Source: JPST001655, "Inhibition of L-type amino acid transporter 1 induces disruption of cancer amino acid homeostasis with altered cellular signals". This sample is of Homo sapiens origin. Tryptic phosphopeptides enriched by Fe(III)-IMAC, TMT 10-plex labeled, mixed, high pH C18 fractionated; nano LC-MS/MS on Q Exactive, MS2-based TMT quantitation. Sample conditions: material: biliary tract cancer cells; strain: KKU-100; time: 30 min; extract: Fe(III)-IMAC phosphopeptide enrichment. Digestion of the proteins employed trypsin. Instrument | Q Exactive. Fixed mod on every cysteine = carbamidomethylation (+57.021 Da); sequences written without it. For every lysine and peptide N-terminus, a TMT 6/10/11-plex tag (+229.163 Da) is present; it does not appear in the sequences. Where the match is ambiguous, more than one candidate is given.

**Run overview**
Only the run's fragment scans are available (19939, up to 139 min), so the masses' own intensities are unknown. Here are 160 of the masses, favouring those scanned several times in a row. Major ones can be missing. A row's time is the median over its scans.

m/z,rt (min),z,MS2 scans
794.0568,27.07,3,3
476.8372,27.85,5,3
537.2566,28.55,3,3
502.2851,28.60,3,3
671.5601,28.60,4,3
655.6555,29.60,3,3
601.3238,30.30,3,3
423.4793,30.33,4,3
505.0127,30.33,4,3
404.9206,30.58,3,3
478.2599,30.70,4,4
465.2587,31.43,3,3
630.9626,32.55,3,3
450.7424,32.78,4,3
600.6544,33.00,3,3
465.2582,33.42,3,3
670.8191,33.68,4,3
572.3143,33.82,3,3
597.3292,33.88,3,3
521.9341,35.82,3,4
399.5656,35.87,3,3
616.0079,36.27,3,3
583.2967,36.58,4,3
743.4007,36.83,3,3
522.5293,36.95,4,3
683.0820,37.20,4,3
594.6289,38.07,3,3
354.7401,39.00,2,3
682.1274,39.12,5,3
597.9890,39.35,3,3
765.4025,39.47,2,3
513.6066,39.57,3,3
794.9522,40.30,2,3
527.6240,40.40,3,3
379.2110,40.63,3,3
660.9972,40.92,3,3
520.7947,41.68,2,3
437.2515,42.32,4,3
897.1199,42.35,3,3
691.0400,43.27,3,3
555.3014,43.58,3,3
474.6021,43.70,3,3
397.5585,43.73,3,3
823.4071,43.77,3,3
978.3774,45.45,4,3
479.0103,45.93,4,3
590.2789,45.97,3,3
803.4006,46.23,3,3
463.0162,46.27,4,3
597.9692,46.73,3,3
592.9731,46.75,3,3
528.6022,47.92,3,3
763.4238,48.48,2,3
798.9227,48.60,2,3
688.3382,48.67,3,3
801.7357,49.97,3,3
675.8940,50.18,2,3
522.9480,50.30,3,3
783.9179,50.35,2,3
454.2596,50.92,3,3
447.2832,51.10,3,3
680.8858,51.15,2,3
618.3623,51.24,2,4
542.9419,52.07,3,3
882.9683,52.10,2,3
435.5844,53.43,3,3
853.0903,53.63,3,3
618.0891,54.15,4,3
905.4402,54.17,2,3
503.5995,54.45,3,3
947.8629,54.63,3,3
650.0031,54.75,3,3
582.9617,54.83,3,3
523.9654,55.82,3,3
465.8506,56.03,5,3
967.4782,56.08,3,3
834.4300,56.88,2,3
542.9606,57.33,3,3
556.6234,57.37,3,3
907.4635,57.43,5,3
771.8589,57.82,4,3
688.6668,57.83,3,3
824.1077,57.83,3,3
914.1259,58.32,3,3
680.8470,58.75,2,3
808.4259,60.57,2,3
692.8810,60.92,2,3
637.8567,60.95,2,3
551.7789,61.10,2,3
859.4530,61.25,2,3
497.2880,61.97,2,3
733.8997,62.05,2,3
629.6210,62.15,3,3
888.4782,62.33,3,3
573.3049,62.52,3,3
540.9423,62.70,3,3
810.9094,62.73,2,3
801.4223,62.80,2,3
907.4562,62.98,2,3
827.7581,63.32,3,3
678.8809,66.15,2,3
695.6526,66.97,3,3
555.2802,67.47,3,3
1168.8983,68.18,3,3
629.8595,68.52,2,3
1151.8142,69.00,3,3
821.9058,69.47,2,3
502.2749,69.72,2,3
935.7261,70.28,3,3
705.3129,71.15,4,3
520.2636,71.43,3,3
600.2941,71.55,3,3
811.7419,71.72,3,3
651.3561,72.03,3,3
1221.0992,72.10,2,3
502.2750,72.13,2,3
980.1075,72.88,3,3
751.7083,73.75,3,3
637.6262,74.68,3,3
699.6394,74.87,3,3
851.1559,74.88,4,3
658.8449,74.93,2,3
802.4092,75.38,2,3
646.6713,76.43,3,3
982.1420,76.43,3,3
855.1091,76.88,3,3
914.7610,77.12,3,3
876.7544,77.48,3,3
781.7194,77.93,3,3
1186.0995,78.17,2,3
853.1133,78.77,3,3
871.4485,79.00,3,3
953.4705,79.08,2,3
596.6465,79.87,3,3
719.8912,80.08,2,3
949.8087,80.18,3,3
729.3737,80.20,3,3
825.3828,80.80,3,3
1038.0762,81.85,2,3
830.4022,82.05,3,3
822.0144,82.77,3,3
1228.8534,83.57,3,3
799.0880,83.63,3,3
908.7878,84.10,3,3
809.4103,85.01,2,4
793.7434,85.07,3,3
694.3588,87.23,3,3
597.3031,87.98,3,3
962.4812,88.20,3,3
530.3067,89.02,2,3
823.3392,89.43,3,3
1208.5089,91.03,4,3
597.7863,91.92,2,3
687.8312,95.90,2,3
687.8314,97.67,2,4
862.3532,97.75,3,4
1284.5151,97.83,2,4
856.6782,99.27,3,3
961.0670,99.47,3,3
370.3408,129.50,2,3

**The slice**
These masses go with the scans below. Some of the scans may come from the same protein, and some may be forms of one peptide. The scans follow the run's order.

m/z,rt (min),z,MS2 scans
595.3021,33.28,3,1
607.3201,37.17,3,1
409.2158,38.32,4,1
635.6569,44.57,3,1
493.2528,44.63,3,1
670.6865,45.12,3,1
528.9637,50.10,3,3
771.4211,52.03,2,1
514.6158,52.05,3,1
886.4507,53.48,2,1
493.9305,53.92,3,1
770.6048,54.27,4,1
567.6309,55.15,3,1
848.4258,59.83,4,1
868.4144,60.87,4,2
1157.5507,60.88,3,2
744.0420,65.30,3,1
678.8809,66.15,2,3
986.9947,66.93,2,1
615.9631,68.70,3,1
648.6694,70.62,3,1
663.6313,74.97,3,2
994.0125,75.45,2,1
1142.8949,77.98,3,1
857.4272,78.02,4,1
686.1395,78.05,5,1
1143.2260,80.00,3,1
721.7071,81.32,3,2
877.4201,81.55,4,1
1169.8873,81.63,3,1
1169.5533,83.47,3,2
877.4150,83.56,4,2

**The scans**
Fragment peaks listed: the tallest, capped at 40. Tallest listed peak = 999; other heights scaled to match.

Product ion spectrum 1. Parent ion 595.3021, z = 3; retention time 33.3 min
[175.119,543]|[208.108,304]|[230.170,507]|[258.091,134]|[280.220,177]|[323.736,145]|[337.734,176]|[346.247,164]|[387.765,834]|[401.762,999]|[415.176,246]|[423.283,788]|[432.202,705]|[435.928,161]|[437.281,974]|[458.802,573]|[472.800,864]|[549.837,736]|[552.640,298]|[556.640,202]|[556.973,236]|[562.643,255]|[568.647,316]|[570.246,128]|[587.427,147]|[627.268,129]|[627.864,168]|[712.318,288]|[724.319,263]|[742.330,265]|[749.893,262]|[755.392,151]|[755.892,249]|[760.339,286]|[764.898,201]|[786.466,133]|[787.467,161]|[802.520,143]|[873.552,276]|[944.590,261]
First choice: KSQAAPGSS[+79.9663]PCR [85%] / KSQAAPGS[+79.9663]SPCR [10%]
Too few site-determining ions to place the modification firmly.
Protein: Actin filament-associated protein 1 (AFAP1, Q8N556)
Peak assignments, assuming the first:
175.119 → y1 +R
432.202 → y3 +PC
587.427 → b1 +K
337.734 → b2++ +S
802.520 → b3 +Q
401.762 → b3++
873.552 → b4 +A
437.281 → b4++
944.590 → b5 +A
472.800 → b5++
549.837 → b7++ +PG
415.176 → y3-NH3
742.330 → y7-H3PO4
627.864 → b9-H3PO4++
562.643 → precursor-H3PO4+++
258.091 → internal-PC
230.170 → whole tag

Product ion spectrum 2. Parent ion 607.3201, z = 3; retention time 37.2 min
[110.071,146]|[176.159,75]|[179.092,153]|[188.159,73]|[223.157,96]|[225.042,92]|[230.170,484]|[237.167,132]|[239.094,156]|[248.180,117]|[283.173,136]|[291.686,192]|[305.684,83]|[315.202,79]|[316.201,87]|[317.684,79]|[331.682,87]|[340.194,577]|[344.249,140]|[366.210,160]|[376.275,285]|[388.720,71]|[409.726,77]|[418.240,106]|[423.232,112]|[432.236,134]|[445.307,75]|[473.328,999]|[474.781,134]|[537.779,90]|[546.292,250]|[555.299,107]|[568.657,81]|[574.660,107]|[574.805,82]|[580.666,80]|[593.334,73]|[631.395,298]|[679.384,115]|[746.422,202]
First choice: RSHS[+79.9663]PSIDGTPK [99%]
Protein: Poly(A) polymerase gamma (PAPOLG, Q9BWT3)
Peak assignments:
376.275 → y1 +K
473.328 → y2 +P
237.167 → y2++
631.395 → y4 +GT
316.201 → y4++
746.422 → y5 +D
305.684 → b3++ +RSH
593.334 → b3-NH3
679.384 → b4-H3PO4
340.194 → b4-H3PO4++
388.720 → b5-H3PO4++
432.236 → b6-H3PO4++
546.292 → b8-H3PO4++
574.805 → b9-H3PO4++
445.307 → a2
574.660 → precursor-H3PO4+++
110.071 → imm. H
230.170 → whole tag

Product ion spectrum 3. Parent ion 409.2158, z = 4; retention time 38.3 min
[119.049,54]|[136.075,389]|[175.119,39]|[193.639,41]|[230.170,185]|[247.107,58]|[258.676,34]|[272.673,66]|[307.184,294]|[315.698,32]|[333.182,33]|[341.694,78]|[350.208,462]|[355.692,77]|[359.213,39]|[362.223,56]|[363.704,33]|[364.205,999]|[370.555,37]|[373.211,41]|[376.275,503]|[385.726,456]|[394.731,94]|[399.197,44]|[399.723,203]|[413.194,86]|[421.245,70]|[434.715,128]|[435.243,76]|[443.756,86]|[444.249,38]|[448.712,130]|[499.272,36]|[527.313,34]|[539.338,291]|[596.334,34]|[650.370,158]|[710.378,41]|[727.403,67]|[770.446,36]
First choice: RTGS[+79.9663]NAAQYK [98%]
Protein: Actin filament-associated protein 1 (AFAP1, Q8N556)
Peak assignments:
376.275 → y1 +K
539.338 → y2 +Y
193.639 → b1++ +R
272.673 → b3++ +TG
413.194 → b5++ +S[+79.9663]N
448.712 → b6++ +A
650.370 → y3-NH3
527.313 → b3-NH3
307.184 → b4-H3PO4++
727.403 → b5-H3PO4
364.205 → b5-H3PO4++
399.723 → b6-H3PO4++
435.243 → b7-H3PO4++
499.272 → b8-H3PO4++
136.075 → imm. Y
230.170 → whole tag

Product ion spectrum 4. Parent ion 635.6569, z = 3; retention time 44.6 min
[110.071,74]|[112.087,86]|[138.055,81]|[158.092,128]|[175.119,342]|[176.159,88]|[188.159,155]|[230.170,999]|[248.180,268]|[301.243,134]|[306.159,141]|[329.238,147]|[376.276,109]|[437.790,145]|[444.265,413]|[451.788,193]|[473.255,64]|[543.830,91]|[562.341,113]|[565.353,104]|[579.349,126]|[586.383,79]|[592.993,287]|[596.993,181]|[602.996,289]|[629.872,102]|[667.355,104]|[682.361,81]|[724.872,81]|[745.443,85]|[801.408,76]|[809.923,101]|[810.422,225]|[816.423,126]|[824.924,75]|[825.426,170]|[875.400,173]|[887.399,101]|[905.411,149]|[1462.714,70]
First choice: VDTKPSATSSS[+79.9663]MR [40%] / VDTKPSATS[+79.9663]SSMR [30%] / VDTKPSATSS[+79.9663]SMR [20%]
Too few site-determining ions to place the modification firmly.
Protein: Solute carrier family 45 member 4 (SLC45A4, Q5BKX6)
Peak assignments, assuming the first:
175.119 → y1 +R
306.159 → y2 +M
329.238 → b1 +V
444.265 → b2 +D
451.788 → b4++ +TK
543.830 → b6++ +PS
579.349 → b7++ +A
629.872 → b8++ +T
158.092 → y1-NH3
905.411 → y9-H3PO4
682.361 → y11-H3PO4++
301.243 → a1
602.996 → precursor-H3PO4+++
112.087 → imm. R-NH3
230.170 → whole tag

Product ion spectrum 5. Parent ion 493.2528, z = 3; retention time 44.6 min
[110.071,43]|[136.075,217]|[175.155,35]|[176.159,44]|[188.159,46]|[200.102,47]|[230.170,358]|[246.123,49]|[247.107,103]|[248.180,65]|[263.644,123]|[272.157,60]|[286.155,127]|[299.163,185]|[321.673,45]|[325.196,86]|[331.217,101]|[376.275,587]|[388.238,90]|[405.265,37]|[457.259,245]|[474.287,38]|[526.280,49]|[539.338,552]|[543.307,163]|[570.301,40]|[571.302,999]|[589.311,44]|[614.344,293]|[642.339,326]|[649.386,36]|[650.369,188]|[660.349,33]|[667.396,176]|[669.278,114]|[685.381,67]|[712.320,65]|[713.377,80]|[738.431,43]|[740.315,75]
First choice: TGS[+79.9663]NAAQYK [99%]
Protein: Actin filament-associated protein 1 (AFAP1, Q8N556)
Peak assignments:
376.275 → y1 +K
539.338 → y2 +Y
667.396 → y3 +Q
738.431 → y4 +A
331.217 → b1 +T
388.238 → b2 +G
669.278 → b4 +S[+79.9663]N
740.315 → b5 +A
649.386 → y3-H2O
650.369 → y3-NH3
457.259 → b3-H3PO4
571.302 → b4-H3PO4
642.339 → b5-H3PO4
713.377 → b6-H3PO4
712.320 → a5
200.102 → internal-AQ
136.075 → imm. Y
230.170 → whole tag

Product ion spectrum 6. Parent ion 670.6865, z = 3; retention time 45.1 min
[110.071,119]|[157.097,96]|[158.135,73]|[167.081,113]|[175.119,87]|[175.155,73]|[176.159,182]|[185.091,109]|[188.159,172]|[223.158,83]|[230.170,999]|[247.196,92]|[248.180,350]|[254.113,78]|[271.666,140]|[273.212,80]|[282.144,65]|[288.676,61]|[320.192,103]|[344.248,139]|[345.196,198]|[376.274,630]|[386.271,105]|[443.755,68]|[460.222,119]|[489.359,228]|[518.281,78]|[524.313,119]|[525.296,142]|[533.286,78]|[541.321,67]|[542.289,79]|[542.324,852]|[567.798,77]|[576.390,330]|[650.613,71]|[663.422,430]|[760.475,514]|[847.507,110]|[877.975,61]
First choice: RSS[+79.9663]PPSAGNSPSSLK [85%] / RS[+79.9663]SPPSAGNSPSSLK [15%]
Too few site-determining ions to place the modification firmly.
Protein: Krueppel-like factor 3 (KLF3, P57682)
Peak assignments, assuming the first:
376.274 → y1 +K
489.359 → y2 +L
576.390 → y3 +S
663.422 → y4 +S
760.475 → y5 +P
847.507 → y6 +S
386.271 → b1 +R
542.324 → b3-H3PO4
271.666 → b3-H3PO4++
320.192 → b4-H3PO4++
533.286 → b9-H3PO4++
157.097 → internal-PS-CO
167.081 → internal-PS-H2O
185.091 → internal-PS
282.144 → internal-PPS
230.170 → whole tag

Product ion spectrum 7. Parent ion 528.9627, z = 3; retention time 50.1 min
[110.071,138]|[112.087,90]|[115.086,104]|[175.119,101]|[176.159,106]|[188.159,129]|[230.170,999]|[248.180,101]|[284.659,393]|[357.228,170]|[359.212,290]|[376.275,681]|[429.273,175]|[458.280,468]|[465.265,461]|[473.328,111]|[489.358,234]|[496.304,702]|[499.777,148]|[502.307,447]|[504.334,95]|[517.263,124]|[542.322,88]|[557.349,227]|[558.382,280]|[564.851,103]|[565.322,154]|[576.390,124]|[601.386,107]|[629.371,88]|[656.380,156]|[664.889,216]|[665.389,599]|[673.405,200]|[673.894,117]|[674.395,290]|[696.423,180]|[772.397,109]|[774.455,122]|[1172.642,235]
First choice: EVVRTDS[+79.9663]LK [90%] / EVVRT[+79.9663]DSLK [10%]
Too few site-determining ions to place the modification firmly.
Protein: Nuclear receptor subfamily 4 group A member 2 (NR4A2, P43354) (or a close relative)
Peak assignments, assuming the first:
376.275 → y1 +K
489.358 → y2 +L
359.212 → b1 +E
458.280 → b2 +V
557.349 → b3 +V
357.228 → b4++ +R
465.265 → b6++ +TD
558.382 → y3-H3PO4
673.405 → y4-H3PO4
774.455 → y5-H3PO4
564.851 → y8-H3PO4++
696.423 → b4-NH3
499.777 → b7-H3PO4++
496.304 → precursor-H3PO4+++
112.087 → imm. R-NH3
230.170 → whole tag

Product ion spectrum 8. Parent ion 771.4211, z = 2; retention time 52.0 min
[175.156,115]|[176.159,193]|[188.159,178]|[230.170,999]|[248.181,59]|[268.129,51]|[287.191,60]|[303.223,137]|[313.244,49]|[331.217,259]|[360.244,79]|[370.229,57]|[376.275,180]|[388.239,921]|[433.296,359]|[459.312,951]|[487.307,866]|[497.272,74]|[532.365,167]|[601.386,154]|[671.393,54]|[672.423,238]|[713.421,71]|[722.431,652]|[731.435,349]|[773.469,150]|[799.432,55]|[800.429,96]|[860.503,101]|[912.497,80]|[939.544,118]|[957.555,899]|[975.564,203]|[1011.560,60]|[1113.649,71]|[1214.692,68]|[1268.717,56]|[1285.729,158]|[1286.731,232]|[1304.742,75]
First choice: TGVPSTAS[+79.9663]VGK [99%]
Protein: Protein ITPRID2 (ITPRID2, P28290)
Peak assignments:
376.275 → y1 +K
433.296 → y2 +G
532.365 → y3 +V
331.217 → b1 +T
388.239 → b2 +G
487.307 → b3 +V
671.393 → b5 +PS
601.386 → y4-H3PO4
672.423 → y5-H3PO4
773.469 → y6-H3PO4
860.503 → y7-H3PO4
957.555 → y8-H3PO4
1113.649 → y10-H3PO4
370.229 → b2-H2O
912.497 → b8-H3PO4
1011.560 → b9-H3PO4
303.223 → a1
360.244 → a2
459.312 → a3
722.431 → precursor-H3PO4++
230.170 → whole tag

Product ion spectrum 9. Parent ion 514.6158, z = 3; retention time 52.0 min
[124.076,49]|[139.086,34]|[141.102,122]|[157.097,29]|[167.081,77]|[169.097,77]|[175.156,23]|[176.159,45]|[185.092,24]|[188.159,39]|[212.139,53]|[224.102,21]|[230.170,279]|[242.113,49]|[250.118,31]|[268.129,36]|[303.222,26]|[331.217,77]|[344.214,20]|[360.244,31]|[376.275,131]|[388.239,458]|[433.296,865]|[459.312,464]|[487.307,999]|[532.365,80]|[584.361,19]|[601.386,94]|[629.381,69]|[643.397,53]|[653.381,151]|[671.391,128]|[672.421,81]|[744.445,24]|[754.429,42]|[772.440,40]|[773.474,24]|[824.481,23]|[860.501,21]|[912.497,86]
Same neutral mass as scan 8, at another charge and at about the same time. Shared peaks include scan 8's b1, b2, b3, b5, y1, y2 and y3.
First choice: TGVPSTAS[+79.9663]VGK [99%]
Protein: Protein ITPRID2 (ITPRID2, P28290)
Peak assignments:
376.275 → y1 +K
433.296 → y2 +G
532.365 → y3 +V
331.217 → b1 +T
388.239 → b2 +G
487.307 → b3 +V
584.361 → b4 +P
671.391 → b5 +S
772.440 → b6 +T
601.386 → y4-H3PO4
672.421 → y5-H3PO4
773.474 → y6-H3PO4
860.501 → y7-H3PO4
653.381 → b5-H2O
754.429 → b6-H2O
912.497 → b8-H3PO4
303.222 → a1
360.244 → a2
459.312 → a3
643.397 → a5
744.445 → a6
157.097 → internal-GV
167.081 → internal-PS-H2O
185.092 → internal-PS
230.170 → whole tag

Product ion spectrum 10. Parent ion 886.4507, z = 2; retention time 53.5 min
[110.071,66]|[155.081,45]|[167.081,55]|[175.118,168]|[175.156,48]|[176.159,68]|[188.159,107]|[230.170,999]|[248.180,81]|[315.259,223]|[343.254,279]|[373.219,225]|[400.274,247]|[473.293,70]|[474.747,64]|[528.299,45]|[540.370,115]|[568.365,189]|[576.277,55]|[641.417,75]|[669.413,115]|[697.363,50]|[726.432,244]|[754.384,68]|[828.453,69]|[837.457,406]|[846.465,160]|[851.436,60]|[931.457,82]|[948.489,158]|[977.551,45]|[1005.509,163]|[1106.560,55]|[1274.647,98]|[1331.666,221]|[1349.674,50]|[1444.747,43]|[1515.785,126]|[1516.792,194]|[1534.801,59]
First choice: LGPATGPPGPSAS[+79.9663]PTR [80%] / LGPATGPPGPS[+79.9663]ASPTR [15%]
Too few site-determining ions to place the modification firmly.
Protein: Palmitoyltransferase ZDHHC8 (ZDHHC8, Q9ULC8)
Peak assignments, assuming the first:
175.118 → y1 +R
373.219 → y3 +PT
343.254 → b1 +L
400.274 → b2 +G
568.365 → b4 +PA
669.413 → b5 +T
726.432 → b6 +G
977.551 → b9 +PPG
697.363 → y7-H3PO4
754.384 → y8-H3PO4
851.436 → y9-H3PO4
948.489 → y10-H3PO4
474.747 → y10-H3PO4++
1005.509 → y11-H3PO4
1106.560 → y12-H3PO4
1274.647 → y14-H3PO4
1331.666 → y15-H3PO4
315.259 → a1
540.370 → a4
641.417 → a5
837.457 → precursor-H3PO4++
155.081 → internal-GP
230.170 → whole tag

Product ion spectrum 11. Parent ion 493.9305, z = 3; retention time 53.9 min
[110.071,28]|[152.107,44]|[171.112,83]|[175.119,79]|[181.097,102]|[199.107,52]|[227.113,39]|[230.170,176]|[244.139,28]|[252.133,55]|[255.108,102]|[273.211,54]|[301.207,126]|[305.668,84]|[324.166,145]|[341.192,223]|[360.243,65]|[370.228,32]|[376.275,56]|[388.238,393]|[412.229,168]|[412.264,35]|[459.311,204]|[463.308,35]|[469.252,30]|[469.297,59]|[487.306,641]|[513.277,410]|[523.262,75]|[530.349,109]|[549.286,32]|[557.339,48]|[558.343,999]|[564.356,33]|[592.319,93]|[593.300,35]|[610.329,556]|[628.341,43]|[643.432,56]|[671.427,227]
First choice: ASVALTPTAPS[+79.9663]R [99%]
Protein: Protein ITPRID2 (ITPRID2, P28290)
Peak assignments:
175.119 → y1 +R
301.207 → b1 +A
388.238 → b2 +S
487.306 → b3 +V
558.343 → b4 +A
671.427 → b5 +L
244.139 → y2-H3PO4
341.192 → y3-H3PO4
412.229 → y4-H3PO4
513.277 → y5-H3PO4
610.329 → y6-H3PO4
305.668 → y6-H3PO4++
370.228 → b2-H2O
469.297 → b3-H2O
273.211 → a1
360.243 → a2
459.311 → a3
530.349 → a4
643.432 → a5
171.112 → internal-VA
181.097 → internal-TP-H2O
199.107 → internal-TP
230.170 → whole tag

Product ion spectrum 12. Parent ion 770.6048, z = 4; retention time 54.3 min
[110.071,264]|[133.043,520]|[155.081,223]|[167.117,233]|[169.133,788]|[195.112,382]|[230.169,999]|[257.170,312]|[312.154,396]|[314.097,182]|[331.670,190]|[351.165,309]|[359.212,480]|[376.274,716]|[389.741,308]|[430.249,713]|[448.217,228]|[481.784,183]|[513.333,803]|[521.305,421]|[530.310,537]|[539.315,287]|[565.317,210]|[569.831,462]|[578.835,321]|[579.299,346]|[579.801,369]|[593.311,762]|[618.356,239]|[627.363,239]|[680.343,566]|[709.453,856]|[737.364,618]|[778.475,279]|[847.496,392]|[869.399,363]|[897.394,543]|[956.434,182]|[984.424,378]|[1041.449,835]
First choice: EAYSGCSGPVDSECPPPPSS[+79.9663]PVHK [99%]
Protein: Actin filament-associated protein 1 (AFAP1, Q8N556)
Peak assignments:
376.274 → y1 +K
513.333 → y2 +H
257.170 → y2++
709.453 → y4 +PV
579.299 → y8++
359.212 → b1 +E
430.249 → b2 +A
593.311 → b3 +Y
680.343 → b4 +S
737.364 → b5 +G
897.394 → b6 +C
984.424 → b7 +S
1041.449 → b8 +G
778.475 → y5-H3PO4
389.741 → y5-H3PO4++
481.784 → y7-H3PO4++
530.310 → y8-H3PO4++
578.835 → y9-H3PO4++
627.363 → y10-H3PO4++
565.317 → a3
869.399 → a6
956.434 → a7
155.081 → internal-GP
167.117 → internal-PP-CO
195.112 → internal-PP
312.154 → internal-PVD
110.071 → imm. H
133.043 → imm. C(cam)
230.169 → whole tag
579.801 → y8++ 13C

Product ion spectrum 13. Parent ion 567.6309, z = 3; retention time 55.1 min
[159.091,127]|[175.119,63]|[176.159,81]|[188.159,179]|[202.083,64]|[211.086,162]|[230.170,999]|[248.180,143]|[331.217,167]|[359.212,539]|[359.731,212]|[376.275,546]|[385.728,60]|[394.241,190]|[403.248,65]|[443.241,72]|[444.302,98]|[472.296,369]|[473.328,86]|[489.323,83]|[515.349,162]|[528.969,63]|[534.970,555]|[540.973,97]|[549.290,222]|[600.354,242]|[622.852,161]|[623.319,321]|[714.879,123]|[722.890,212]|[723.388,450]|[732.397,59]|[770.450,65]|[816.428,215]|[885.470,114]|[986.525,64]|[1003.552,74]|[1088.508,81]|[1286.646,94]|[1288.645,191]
First choice: EIQTDS[+79.9663]WRK [98%]
Protein: Nesprin-2 (SYNE2, Q8WXH0)
Peak assignments:
376.275 → y1 +K
359.731 → y3++ +WR
359.212 → b1 +E
472.296 → b2 +I
600.354 → b3 +Q
816.428 → b5 +TD
515.349 → y2-NH3
394.241 → y4-H3PO4++
1003.552 → y6-H3PO4
622.852 → y8-H3PO4++
331.217 → a1
444.302 → a2
534.970 → precursor-H3PO4+++
159.091 → imm. W
230.170 → whole tag

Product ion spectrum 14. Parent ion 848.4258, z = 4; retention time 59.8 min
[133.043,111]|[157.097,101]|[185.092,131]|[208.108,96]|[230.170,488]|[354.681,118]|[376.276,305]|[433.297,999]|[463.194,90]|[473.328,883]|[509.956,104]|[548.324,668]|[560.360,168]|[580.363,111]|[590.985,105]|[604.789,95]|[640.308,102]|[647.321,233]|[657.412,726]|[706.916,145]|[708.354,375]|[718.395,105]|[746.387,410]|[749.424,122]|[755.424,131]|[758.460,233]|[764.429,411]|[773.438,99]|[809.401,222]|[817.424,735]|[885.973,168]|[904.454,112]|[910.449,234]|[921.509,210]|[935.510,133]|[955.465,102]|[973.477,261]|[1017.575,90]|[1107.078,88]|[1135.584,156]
First choice: KLSSERPSSDGEGVVENGIT[+79.9663]TCN[+0.9840]GK picked at isotope +1 [65%]
Protein: Actin filament-associated protein 1 (AFAP1, Q8N556), if the peptide is right
Peak assignments:
376.276 → y1 +K
433.297 → y2 +G
548.324 → y3 +N[+0.9840]
708.354 → y4 +C
354.681 → y4++
809.401 → y5 +T
580.363 → b6++
773.438 → b10++
706.916 → b9-H2O++
764.429 → b10-H2O++
885.973 → b13-H2O++
935.510 → b14-H2O++
1107.078 → b17-NH3++
1135.584 → b18-NH3++
133.043 → imm. C(cam)
230.170 → whole tag

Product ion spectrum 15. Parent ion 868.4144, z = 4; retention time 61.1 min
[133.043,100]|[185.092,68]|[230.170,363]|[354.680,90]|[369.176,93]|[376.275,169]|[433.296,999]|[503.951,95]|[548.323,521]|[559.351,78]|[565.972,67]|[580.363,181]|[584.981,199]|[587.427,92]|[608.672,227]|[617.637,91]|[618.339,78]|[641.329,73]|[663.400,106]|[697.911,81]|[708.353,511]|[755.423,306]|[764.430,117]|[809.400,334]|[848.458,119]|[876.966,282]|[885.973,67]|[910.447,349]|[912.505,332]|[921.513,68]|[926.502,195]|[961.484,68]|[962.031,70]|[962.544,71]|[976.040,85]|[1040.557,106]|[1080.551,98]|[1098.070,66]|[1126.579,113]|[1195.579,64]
First choice: KLSSERPS[+79.9663]S[+79.9663]DGEGVVENGITTCN[+0.9840]GK picked at isotope +1 [80%]
Protein: Actin filament-associated protein 1 (AFAP1, Q8N556), if the peptide is right
Peak assignments:
376.275 → y1 +K
433.296 → y2 +G
548.323 → y3 +N[+0.9840]
708.353 → y4 +C
354.680 → y4++
809.400 → y5 +T
910.447 → y6 +T
1080.551 → y8 +GI
587.427 → b1 +K
580.363 → b6++
663.400 → b8-H3PO4++
133.043 → imm. C(cam)
230.170 → whole tag

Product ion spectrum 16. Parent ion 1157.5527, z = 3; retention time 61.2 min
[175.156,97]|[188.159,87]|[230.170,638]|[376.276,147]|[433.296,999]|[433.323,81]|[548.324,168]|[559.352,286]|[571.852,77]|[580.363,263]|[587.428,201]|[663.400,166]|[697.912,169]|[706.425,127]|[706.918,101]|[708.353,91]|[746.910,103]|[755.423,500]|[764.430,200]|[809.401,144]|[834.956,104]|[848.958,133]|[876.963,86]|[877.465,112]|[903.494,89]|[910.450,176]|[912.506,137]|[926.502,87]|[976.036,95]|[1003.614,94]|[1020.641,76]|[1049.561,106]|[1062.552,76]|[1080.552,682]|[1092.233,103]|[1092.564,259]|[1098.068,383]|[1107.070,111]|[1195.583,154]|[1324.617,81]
First choice: KLSSERPS[+79.9663]SDGEGVVENGIT[+79.9663]TCN[+0.9840]GK picked at isotope +1 [90%]
Protein: Actin filament-associated protein 1 (AFAP1, Q8N556)
Peak assignments:
376.276 → y1 +K
433.296 → y2 +G
548.324 → y3 +N[+0.9840]
708.353 → y4 +C
809.401 → y5 +T
587.428 → b1 +K
1003.614 → b5
580.363 → b6++ +R
1062.552 → y8-H3PO4
571.852 → b6-NH3++
663.400 → b8-H3PO4++
706.918 → b9-H3PO4++
764.430 → b10-H3PO4++
1049.561 → b16-H3PO4++
230.170 → whole tag

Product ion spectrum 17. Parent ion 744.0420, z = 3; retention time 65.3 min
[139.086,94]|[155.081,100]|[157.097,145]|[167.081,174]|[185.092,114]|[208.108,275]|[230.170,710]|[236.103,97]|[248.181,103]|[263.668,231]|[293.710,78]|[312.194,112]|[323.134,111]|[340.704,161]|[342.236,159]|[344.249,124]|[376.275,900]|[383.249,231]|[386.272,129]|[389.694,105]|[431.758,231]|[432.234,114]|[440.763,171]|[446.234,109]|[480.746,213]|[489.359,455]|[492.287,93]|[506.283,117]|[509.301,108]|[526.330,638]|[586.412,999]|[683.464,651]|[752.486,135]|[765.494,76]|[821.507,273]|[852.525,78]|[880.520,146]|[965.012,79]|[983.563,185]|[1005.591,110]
First choice: RAS[+79.9663]PGLSMPSSS[+79.9663]PPIK [85%] / RAS[+79.9663]PGLSMPSS[+79.9663]SPPIK [5%] / RAS[+79.9663]PGLSMPS[+79.9663]SSPPIK [5%]
Too few site-determining ions to place the modification firmly.
Protein: Krueppel-like factor 3 (KLF3, P57682)
Peak assignments, assuming the first:
376.275 → y1 +K
489.359 → y2 +I
586.412 → y3 +P
293.710 → y3++
683.464 → y4 +P
342.236 → y4++
386.272 → b1 +R
389.694 → b5++
446.234 → b6++ +L
752.486 → y5-H3PO4
526.330 → b3-H3PO4
263.668 → b3-H3PO4++
312.194 → b4-H3PO4++
340.704 → b5-H3PO4++
880.520 → b7-H3PO4
440.763 → b7-H3PO4++
480.746 → b7-H2O++
506.283 → b8-H3PO4++
155.081 → internal-PG
157.097 → internal-PS-CO
167.081 → internal-PS-H2O
185.092 → internal-PS
230.170 → whole tag

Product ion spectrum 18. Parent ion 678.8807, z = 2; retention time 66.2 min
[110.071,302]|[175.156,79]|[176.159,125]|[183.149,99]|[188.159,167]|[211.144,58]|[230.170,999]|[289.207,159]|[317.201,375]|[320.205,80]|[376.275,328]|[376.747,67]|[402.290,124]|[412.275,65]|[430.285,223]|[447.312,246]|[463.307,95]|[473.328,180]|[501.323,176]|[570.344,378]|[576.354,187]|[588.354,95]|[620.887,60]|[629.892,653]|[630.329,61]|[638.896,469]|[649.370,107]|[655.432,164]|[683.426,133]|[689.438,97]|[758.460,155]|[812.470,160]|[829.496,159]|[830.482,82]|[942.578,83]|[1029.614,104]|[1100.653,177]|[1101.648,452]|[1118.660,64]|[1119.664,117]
First choice: SLAS[+79.9663]IEAK [99%]
Protein: Protein ITPRID2 (ITPRID2, P28290)
Peak assignments:
376.275 → y1 +K
447.312 → y2 +A
576.354 → y3 +E
689.438 → y4 +I
317.201 → b1 +S
430.285 → b2 +L
501.323 → b3 +A
758.460 → y5-H3PO4
829.496 → y6-H3PO4
942.578 → y7-H3PO4
412.275 → b2-H2O
570.344 → b4-H3PO4
683.426 → b5-H3PO4
812.470 → b6-H3PO4
289.207 → a1
402.290 → a2
473.328 → a3
629.892 → precursor-H3PO4++
230.170 → whole tag

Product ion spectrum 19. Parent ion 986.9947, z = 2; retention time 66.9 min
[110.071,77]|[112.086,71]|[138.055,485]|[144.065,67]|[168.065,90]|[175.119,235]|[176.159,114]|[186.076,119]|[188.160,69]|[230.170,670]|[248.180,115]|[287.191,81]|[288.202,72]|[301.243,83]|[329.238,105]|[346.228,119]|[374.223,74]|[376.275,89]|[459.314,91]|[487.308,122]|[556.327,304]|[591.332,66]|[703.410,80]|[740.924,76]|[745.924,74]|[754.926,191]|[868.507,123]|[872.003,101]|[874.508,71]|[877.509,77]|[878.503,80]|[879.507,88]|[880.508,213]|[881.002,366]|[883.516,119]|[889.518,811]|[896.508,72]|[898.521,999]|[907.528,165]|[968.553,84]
First choice: GSLS[+79.9663]PRS[+79.9663]PVSSLQIR [65%] / GSLS[+79.9663]PRSPVSS[+79.9663]LQIR [20%] / GSLS[+79.9663]PRSPVS[+79.9663]SLQIR [10%]
Too few site-determining ions to place the modification firmly.
Protein: Protein AF-10 (MLLT10, P55197)
Peak assignments, assuming the first:
175.119 → y1 +R
288.202 → y2 +I
703.410 → y6
287.191 → b1 +G
374.223 → b2 +S
487.308 → b3 +L
968.553 → y9-H3PO4
556.327 → b4-H3PO4
346.228 → a2
459.314 → a3
112.086 → imm. R-NH3
230.170 → whole tag

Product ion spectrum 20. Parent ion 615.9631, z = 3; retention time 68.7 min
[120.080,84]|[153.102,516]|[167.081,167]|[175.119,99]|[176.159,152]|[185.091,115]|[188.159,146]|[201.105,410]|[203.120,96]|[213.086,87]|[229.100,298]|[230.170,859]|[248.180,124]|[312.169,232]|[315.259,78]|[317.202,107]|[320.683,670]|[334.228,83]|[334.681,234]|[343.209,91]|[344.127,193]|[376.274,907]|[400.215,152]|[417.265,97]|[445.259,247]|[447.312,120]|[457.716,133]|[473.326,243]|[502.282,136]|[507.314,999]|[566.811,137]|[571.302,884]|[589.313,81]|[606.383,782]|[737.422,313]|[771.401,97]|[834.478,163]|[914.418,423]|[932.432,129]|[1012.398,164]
First choice: SQGS[+79.9663]PMDPMVMK [99%]
Protein: AT-rich interactive domain-containing protein 1B (ARID1B, Q8NFD5)
Peak assignments:
376.274 → y1 +K
507.314 → y2 +M
606.383 → y3 +V
737.422 → y4 +M
834.478 → y5 +P
317.202 → b1 +S
445.259 → b2 +Q
502.282 → b3 +G
1012.398 → b7
571.302 → b4-H3PO4
914.418 → b7-H3PO4
417.265 → a2
185.091 → internal-DP-CO
201.105 → internal-PM-CO
213.086 → internal-DP
229.100 → internal-PM
344.127 → internal-PMD
230.170 → whole tag

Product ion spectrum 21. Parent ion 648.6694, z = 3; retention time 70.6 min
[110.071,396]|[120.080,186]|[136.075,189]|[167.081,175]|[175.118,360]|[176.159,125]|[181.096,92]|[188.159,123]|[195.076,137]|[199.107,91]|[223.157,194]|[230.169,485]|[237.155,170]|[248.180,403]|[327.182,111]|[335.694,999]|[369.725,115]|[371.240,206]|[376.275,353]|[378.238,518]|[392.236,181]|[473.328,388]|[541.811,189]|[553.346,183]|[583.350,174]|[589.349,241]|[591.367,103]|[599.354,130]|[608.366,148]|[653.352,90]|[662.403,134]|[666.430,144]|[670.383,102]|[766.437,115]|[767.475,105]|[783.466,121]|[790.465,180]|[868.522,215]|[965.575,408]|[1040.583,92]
First choice: RSQS[+79.9663]LPTTLLS[+79.9663]PVR [75%] / RS[+79.9663]QSLPTTLLS[+79.9663]PVR [15%]
Too few site-determining ions to place the modification firmly.
Protein: Protein ITPRID2 (ITPRID2, P28290)
Peak assignments, assuming the first:
175.118 → y1 +R
371.240 → y3 +PV
237.155 → b2++ +RS
553.346 → y5-H3PO4
666.430 → y6-H3PO4
767.475 → y7-H3PO4
868.522 → y8-H3PO4
965.575 → y9-H3PO4
583.350 → b3-H2O
670.383 → b4-H3PO4
335.694 → b4-H3PO4++
783.466 → b5-H3PO4
392.236 → b5-H3PO4++
541.811 → b8-H3PO4++
181.096 → internal-PT-H2O
199.107 → internal-PT
230.169 → whole tag

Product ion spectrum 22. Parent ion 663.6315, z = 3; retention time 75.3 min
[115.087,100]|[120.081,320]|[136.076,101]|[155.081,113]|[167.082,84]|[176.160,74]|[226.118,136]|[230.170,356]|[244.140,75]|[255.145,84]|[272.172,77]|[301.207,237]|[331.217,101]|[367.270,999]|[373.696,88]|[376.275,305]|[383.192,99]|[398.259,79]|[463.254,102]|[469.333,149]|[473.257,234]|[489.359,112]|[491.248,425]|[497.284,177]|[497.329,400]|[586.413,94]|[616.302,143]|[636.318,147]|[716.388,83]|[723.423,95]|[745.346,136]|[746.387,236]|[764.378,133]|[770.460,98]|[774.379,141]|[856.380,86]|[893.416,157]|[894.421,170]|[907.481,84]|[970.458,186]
First choice: none found

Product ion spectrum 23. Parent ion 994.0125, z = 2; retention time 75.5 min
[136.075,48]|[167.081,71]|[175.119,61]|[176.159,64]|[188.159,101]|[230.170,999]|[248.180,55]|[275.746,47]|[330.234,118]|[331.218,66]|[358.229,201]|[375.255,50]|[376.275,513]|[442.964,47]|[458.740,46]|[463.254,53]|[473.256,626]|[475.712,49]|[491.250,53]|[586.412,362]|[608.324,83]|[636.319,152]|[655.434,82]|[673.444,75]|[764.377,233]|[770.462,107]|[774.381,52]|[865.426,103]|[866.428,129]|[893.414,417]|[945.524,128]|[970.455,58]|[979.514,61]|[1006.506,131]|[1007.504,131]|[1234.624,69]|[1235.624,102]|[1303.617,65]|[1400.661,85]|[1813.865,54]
First choice: QDYQEILDS[+79.9663]PIK [99%]
Protein: Solute carrier family 35 member G2 (SLC35G2, Q8TBE7)
Peak assignments:
376.275 → y1 +K
586.412 → y3 +PI
358.229 → b1 +Q
473.256 → b2 +D
636.319 → b3 +Y
764.377 → b4 +Q
893.414 → b5 +E
1006.506 → b6 +I
1234.624 → b8 +LD
655.434 → y4-H3PO4
770.462 → y5-H3PO4
330.234 → a1
608.324 → a3
865.426 → a5
136.075 → imm. Y
230.170 → whole tag
1007.504 → b6 13C
1235.624 → b8 13C

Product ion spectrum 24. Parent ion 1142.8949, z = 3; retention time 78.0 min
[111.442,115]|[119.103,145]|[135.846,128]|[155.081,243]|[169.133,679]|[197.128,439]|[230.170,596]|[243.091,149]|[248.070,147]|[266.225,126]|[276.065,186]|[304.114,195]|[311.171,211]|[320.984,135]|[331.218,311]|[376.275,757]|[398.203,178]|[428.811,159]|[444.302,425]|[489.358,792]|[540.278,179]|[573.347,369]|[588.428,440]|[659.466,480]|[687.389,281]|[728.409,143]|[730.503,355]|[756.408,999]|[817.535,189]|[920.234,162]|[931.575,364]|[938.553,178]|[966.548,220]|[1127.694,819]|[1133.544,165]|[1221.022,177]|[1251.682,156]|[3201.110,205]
First choice: TLENS[+79.9663]PISSCDTSDTEGPVPVNSAAVLK [99%]
Protein: Actin filament-associated protein 1 (AFAP1, Q8N556)
Peak assignments:
376.275 → y1 +K
489.358 → y2 +L
588.428 → y3 +V
659.466 → y4 +A
730.503 → y5 +A
817.535 → y6 +S
931.575 → y7 +N
1127.694 → y9 +PV
331.218 → b1 +T
444.302 → b2 +L
573.347 → b3 +E
687.389 → b4 +N
756.408 → b5-H3PO4
966.548 → b7-H3PO4
1133.544 → b8-H2O
155.081 → internal-GP
169.133 → internal-PV-CO
197.128 → internal-PV
248.070 → internal-SC
276.065 → internal-CD
304.114 → internal-DTS
311.171 → internal-PVN
398.203 → internal-PVNS
540.278 → internal-PVNSAA
230.170 → whole tag

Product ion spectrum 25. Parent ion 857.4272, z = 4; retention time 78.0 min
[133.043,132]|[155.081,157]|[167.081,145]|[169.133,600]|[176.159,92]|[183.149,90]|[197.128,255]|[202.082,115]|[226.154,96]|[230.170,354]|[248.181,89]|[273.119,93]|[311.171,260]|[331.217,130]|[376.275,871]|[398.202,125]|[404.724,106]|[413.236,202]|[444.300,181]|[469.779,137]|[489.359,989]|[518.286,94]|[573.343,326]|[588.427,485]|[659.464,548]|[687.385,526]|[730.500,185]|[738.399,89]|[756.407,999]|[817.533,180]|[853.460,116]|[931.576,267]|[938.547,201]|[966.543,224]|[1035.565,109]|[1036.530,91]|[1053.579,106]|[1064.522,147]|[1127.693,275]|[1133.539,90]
The same neutral mass as scan 24, in a different charge state and at about the same time. Shared peaks include scan 24's y1, y2, y3, y4, y5, y6, y7 and y9.
First choice: TLENS[+79.9663]PISSCDTSDTEGPVPVNSAAVLK [99%]
Protein: Actin filament-associated protein 1 (AFAP1, Q8N556)
Peak assignments:
376.275 → y1 +K
489.359 → y2 +L
588.427 → y3 +V
659.464 → y4 +A
730.500 → y5 +A
817.533 → y6 +S
931.576 → y7 +N
1127.693 → y9 +PV
331.217 → b1 +T
444.300 → b2 +L
573.343 → b3 +E
687.385 → b4 +N
1064.522 → b7 +S[+79.9663]PI
756.407 → b5-H3PO4
853.460 → b6-H3PO4
966.543 → b7-H3PO4
1053.579 → b8-H3PO4
1133.539 → b8-H2O
1036.530 → a7
155.081 → internal-GP
169.133 → internal-PV-CO
197.128 → internal-PV
202.082 → internal-NS
273.119 → internal-NSA
311.171 → internal-PVN
398.202 → internal-PVNS
133.043 → imm. C(cam)
230.170 → whole tag

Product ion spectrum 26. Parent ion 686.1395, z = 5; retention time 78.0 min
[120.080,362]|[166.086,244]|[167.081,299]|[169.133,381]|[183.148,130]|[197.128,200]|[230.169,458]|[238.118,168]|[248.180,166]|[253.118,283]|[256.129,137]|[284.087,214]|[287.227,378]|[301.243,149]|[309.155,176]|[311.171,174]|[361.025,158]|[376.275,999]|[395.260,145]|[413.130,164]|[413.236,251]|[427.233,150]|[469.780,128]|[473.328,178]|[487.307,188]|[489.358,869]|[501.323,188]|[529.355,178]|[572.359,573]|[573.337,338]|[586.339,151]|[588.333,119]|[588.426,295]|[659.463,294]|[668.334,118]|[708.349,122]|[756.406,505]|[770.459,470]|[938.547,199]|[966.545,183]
The same neutral mass as scan 24, in a different charge state and at about the same time. Recurring here: that scan's b3, y1, y2, y3 and y4.
First choice: TLENS[+79.9663]PISSCDTSDTEGPVPVNSAAVLK [90%]
Protein: Actin filament-associated protein 1 (AFAP1, Q8N556)
Peak assignments:
376.275 → y1 +K
489.358 → y2 +L
588.426 → y3 +V
659.463 → y4 +A
573.337 → b3 +TLE
756.406 → b5-H3PO4
966.545 → b7-H3PO4
311.171 → internal-PVN
230.169 → whole tag

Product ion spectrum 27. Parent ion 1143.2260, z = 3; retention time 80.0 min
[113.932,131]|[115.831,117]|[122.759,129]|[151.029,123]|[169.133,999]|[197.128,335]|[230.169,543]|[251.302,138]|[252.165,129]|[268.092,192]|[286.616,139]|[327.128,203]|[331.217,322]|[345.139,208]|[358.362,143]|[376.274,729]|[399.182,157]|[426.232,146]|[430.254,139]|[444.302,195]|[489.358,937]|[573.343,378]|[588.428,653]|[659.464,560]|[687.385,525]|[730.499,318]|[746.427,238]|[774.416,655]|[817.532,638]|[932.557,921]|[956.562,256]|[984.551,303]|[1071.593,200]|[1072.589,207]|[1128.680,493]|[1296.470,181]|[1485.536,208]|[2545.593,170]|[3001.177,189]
Compared with scan 25, this peptide measures about 0.98 Da heavier. The peaks in common include scan 25's b3, b4, y1, y2, y3, y4, y5 and y6. Shifted by that mass: that scan's y7 to 932.557, y9 to 1128.680.
First choice: TLENSPISS[+79.9663]CDTSDTEGPVPVN[+0.9840]SAAVLK [90%]
Protein: Actin filament-associated protein 1 (AFAP1, Q8N556)
Peak assignments:
376.274 → y1 +K
489.358 → y2 +L
588.428 → y3 +V
659.464 → y4 +A
730.499 → y5 +A
817.532 → y6 +S
932.557 → y7 +N[+0.9840]
1128.680 → y9 +PV
331.217 → b1 +T
444.302 → b2 +L
573.343 → b3 +E
687.385 → b4 +N
774.416 → b5 +S
984.551 → b7 +PI
1071.593 → b8 +S
746.427 → a5
956.562 → a7
169.133 → internal-PV-CO
197.128 → internal-PV
345.139 → internal-N[+0.9840]SAA
230.169 → whole tag
1072.589 → b8 13C

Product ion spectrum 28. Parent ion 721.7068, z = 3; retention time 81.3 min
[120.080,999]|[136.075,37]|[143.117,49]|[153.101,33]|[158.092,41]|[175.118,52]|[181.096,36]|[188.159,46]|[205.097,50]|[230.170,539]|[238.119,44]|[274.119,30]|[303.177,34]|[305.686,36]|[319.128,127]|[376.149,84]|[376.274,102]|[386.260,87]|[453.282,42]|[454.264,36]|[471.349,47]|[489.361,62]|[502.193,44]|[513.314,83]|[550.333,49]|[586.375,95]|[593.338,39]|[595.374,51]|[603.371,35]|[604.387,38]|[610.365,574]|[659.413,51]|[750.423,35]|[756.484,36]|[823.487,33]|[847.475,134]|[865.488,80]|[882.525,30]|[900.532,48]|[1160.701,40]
First choice: no confident match

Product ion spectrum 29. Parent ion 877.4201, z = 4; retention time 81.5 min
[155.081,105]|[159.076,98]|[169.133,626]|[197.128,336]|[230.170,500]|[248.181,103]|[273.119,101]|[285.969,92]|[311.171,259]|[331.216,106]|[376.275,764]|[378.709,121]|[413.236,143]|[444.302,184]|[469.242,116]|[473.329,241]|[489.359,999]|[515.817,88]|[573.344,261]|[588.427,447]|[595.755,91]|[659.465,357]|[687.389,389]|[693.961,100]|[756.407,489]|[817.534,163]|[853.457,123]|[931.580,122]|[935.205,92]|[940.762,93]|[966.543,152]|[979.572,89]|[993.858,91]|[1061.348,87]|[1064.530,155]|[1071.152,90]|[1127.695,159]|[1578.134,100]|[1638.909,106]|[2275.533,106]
First choice: TLENS[+79.9663]PISS[+79.9663]CDTSDTEGPVPVNSAAVLK [25%] / TLENS[+79.9663]PISSCDTS[+79.9663]DTEGPVPVNSAAVLK [25%] / TLENS[+79.9663]PISSCDT[+79.9663]SDTEGPVPVNSAAVLK [15%] / TLENS[+79.9663]PISSCDTSDT[+79.9663]EGPVPVNSAAVLK [15%]
Too few site-determining ions to place the modification firmly.
Protein: Actin filament-associated protein 1 (AFAP1, Q8N556)
Peak assignments, assuming the first:
376.275 → y1 +K
489.359 → y2 +L
588.427 → y3 +V
659.465 → y4 +A
817.534 → y6 +SA
931.580 → y7 +N
1127.695 → y9 +PV
331.216 → b1 +T
444.302 → b2 +L
573.344 → b3 +E
687.389 → b4 +N
1064.530 → b7 +S[+79.9663]PI
756.407 → b5-H3PO4
853.457 → b6-H3PO4
966.543 → b7-H3PO4
155.081 → internal-GP
159.076 → internal-SA
169.133 → internal-PV-CO
197.128 → internal-PV
273.119 → internal-NSA
311.171 → internal-PVN
469.242 → internal-PVNSA
230.170 → whole tag

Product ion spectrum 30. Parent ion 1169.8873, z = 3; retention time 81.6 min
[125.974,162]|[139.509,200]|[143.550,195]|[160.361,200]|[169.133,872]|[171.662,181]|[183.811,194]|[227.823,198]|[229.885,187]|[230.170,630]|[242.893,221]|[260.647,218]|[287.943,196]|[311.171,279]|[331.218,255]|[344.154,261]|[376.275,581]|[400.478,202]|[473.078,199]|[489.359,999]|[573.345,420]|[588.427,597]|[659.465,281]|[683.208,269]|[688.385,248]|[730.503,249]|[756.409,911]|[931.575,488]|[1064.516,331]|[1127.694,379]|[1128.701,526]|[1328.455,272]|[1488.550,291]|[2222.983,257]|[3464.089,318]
First choice: TLENS[+79.9663]PISS[+79.9663]CDTSDTEGPVPVNSAAVLK picked at isotope +1 [25%] / TLENS[+79.9663]PISSCDTS[+79.9663]DTEGPVPVNSAAVLK picked at isotope +1 [20%] / TLENS[+79.9663]PIS[+79.9663]SCDTSDTEGPVPVNSAAVLK picked at isotope +1 [20%] / TLENS[+79.9663]PISSCDT[+79.9663]SDTEGPVPVNSAAVLK picked at isotope +1 [15%]
Too few site-determining ions to place the modification firmly.
Protein: Actin filament-associated protein 1 (AFAP1, Q8N556), if the peptide is right
Peak assignments, assuming the first:
376.275 → y1 +K
489.359 → y2 +L
588.427 → y3 +V
659.465 → y4 +A
730.503 → y5 +A
931.575 → y7 +NS
1127.694 → y9 +PV
331.218 → b1 +T
573.345 → b3 +LE
1064.516 → b7
756.409 → b5-H3PO4
311.171 → internal-PVN
344.154 → internal-NSAA
230.170 → whole tag
1128.701 → y9 13C

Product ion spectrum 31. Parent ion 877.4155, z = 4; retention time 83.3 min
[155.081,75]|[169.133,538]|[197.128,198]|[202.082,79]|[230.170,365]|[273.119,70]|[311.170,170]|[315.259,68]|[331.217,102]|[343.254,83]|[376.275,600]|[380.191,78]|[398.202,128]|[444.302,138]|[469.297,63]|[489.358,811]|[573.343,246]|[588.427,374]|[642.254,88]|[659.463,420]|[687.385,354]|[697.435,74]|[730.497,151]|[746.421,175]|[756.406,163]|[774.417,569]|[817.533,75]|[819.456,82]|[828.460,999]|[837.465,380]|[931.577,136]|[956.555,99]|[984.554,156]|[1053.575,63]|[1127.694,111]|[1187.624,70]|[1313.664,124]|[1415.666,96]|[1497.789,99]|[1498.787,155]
First choice: TLENSPIS[+79.9663]SCDTS[+79.9663]DTEGPVPVNSAAVLK [20%] / TLENSPISS[+79.9663]CDTS[+79.9663]DTEGPVPVNSAAVLK [15%] / TLENSPIS[+79.9663]SCDTSDT[+79.9663]EGPVPVNSAAVLK [15%] / TLENSPIS[+79.9663]SCDT[+79.9663]SDTEGPVPVNSAAVLK [10%]
Too few site-determining ions to place the modification firmly.
Protein: Actin filament-associated protein 1 (AFAP1, Q8N556), if the peptide is right
Peak assignments, assuming the first:
376.275 → y1 +K
489.358 → y2 +L
588.427 → y3 +V
659.463 → y4 +A
730.497 → y5 +A
817.533 → y6 +S
931.577 → y7 +N
1127.694 → y9 +PV
331.217 → b1 +T
444.302 → b2 +L
573.343 → b3 +E
687.385 → b4 +N
774.417 → b5 +S
984.554 → b7 +PI
756.406 → b5-H2O
1053.575 → b8-H3PO4
1415.666 → b11-H3PO4
746.421 → a5
956.555 → a7
155.081 → internal-GP
169.133 → internal-PV-CO
197.128 → internal-PV
202.082 → internal-NS
273.119 → internal-NSA
311.170 → internal-PVN
398.202 → internal-PVNS
230.170 → whole tag

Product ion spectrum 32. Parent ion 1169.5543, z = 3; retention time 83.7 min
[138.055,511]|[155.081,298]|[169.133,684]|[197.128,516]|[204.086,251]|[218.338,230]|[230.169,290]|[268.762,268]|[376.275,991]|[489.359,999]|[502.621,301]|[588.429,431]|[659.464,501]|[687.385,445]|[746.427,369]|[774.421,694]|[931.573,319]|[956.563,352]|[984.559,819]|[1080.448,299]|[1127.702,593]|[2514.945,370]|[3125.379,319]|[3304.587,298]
First choice: TLENSPISS[+79.9663]CDTS[+79.9663]DTEGPVPVNSAAVLK [15%] / TLENSPIS[+79.9663]S[+79.9663]CDTSDTEGPVPVNSAAVLK [10%] / TLENSPISS[+79.9663]CDT[+79.9663]SDTEGPVPVNSAAVLK [10%] / TLENSPISS[+79.9663]CDTSDT[+79.9663]EGPVPVNSAAVLK [10%]
Too few site-determining ions to place the modification firmly.
Protein: Actin filament-associated protein 1 (AFAP1, Q8N556), if the peptide is right
Peak assignments, assuming the first:
376.275 → y1 +K
489.359 → y2 +L
588.429 → y3 +V
659.464 → y4 +A
931.573 → y7 +NSA
1127.702 → y9 +PV
687.385 → b4
774.421 → b5 +S
984.559 → b7 +PI
746.427 → y13-H2O++
956.563 → a7
155.081 → internal-GP
169.133 → internal-PV-CO
197.128 → internal-PV
230.169 → whole tag

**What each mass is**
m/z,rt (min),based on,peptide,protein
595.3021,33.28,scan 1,KSQAAPGSS[+79.9663]PCR (site uncertain),AFAP1
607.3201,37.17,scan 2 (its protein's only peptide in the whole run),RSHS[+79.9663]PSIDGTPK,PAPOLG (rests on one peptide)
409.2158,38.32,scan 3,RTGS[+79.9663]NAAQYK,AFAP1
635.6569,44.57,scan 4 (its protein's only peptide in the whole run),VDTKPSATSSS[+79.9663]MR (site uncertain),SLC45A4 (rests on one peptide)
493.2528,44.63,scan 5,TGS[+79.9663]NAAQYK,AFAP1
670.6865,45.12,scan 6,RSS[+79.9663]PPSAGNSPSSLK (site uncertain),KLF3
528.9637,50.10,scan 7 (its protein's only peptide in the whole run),EVVRTDS[+79.9663]LK (site uncertain),NR4A2 (or a close relative) (rests on one peptide)
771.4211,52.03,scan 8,TGVPSTAS[+79.9663]VGK,ITPRID2
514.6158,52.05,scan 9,TGVPSTAS[+79.9663]VGK,ITPRID2
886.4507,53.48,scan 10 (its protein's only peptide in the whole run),LGPATGPPGPSAS[+79.9663]PTR (site uncertain),ZDHHC8 (rests on one peptide)
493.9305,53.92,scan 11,ASVALTPTAPS[+79.9663]R,ITPRID2
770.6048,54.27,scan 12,EAYSGCSGPVDSECPPPPSS[+79.9663]PVHK,AFAP1
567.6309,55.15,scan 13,EIQTDS[+79.9663]WRK,SYNE2
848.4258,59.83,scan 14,KLSSERPSSDGEGVVENGIT[+79.9663]TCN[+0.9840]GK picked at isotope +1 (uncertain),"AFAP1, if the peptide is right"
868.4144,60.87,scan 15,KLSSERPS[+79.9663]S[+79.9663]DGEGVVENGITTCN[+0.9840]GK picked at isotope +1 (uncertain),"AFAP1, if the peptide is right"
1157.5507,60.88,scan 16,KLSSERPS[+79.9663]SDGEGVVENGIT[+79.9663]TCN[+0.9840]GK picked at isotope +1,AFAP1
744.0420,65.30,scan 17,RAS[+79.9663]PGLSMPSSS[+79.9663]PPIK (site uncertain),KLF3
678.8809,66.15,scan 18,SLAS[+79.9663]IEAK,ITPRID2
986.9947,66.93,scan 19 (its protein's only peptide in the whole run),GSLS[+79.9663]PRS[+79.9663]PVSSLQIR (site uncertain),MLLT10 (rests on one peptide)
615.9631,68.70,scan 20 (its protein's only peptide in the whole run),SQGS[+79.9663]PMDPMVMK,ARID1B (rests on one peptide)
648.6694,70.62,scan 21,RSQS[+79.9663]LPTTLLS[+79.9663]PVR (site uncertain),ITPRID2
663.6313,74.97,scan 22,no label,-
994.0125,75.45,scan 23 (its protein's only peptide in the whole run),QDYQEILDS[+79.9663]PIK,SLC35G2 (rests on one peptide)
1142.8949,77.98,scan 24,TLENS[+79.9663]PISSCDTSDTEGPVPVNSAAVLK,AFAP1
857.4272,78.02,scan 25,TLENS[+79.9663]PISSCDTSDTEGPVPVNSAAVLK,AFAP1
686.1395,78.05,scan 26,TLENS[+79.9663]PISSCDTSDTEGPVPVNSAAVLK,AFAP1
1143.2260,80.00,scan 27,TLENSPISS[+79.9663]CDTSDTEGPVPVN[+0.9840]SAAVLK,AFAP1
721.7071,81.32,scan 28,no label,-
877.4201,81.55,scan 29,TLENS[+79.9663]PISS[+79.9663]CDTSDTEGPVPVNSAAVLK (site uncertain),AFAP1
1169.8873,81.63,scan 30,TLENS[+79.9663]PISS[+79.9663]CDTSDTEGPVPVNSAAVLK picked at isotope +1 (only a guess),"AFAP1, if the peptide is right"
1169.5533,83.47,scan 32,TLENSPISS[+79.9663]CDTS[+79.9663]DTEGPVPVNSAAVLK (only a guess),"AFAP1, if the peptide is right"
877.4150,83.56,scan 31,TLENSPIS[+79.9663]SCDTS[+79.9663]DTEGPVPVNSAAVLK (only a guess),"AFAP1, if the peptide is right"

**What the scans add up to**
- Scans 1, 3, 5, 12, 16, 24, 25, 26, 27 and 29: 6 peptides of Actin filament-associated protein 1 (AFAP1, Q8N556). These scans cover residues 246-269, 275-299, 545-554 and 675-714 of its 730 residues. Scans 14, 15, 30, 31 and 32 may belong here too.
- Scans 6 and 17: 2 peptides of Krueppel-like factor 3 (KLF3, P57682). These scans cover residues 69-83 and 90-105 of its 345 residues.
- Scans 8, 9, 11, 18 and 21: 4 peptides of Protein ITPRID2 (ITPRID2, P28290). These scans cover residues 665-672, 736-749, 1127-1137 and 1151-1162 of its 1259 residues.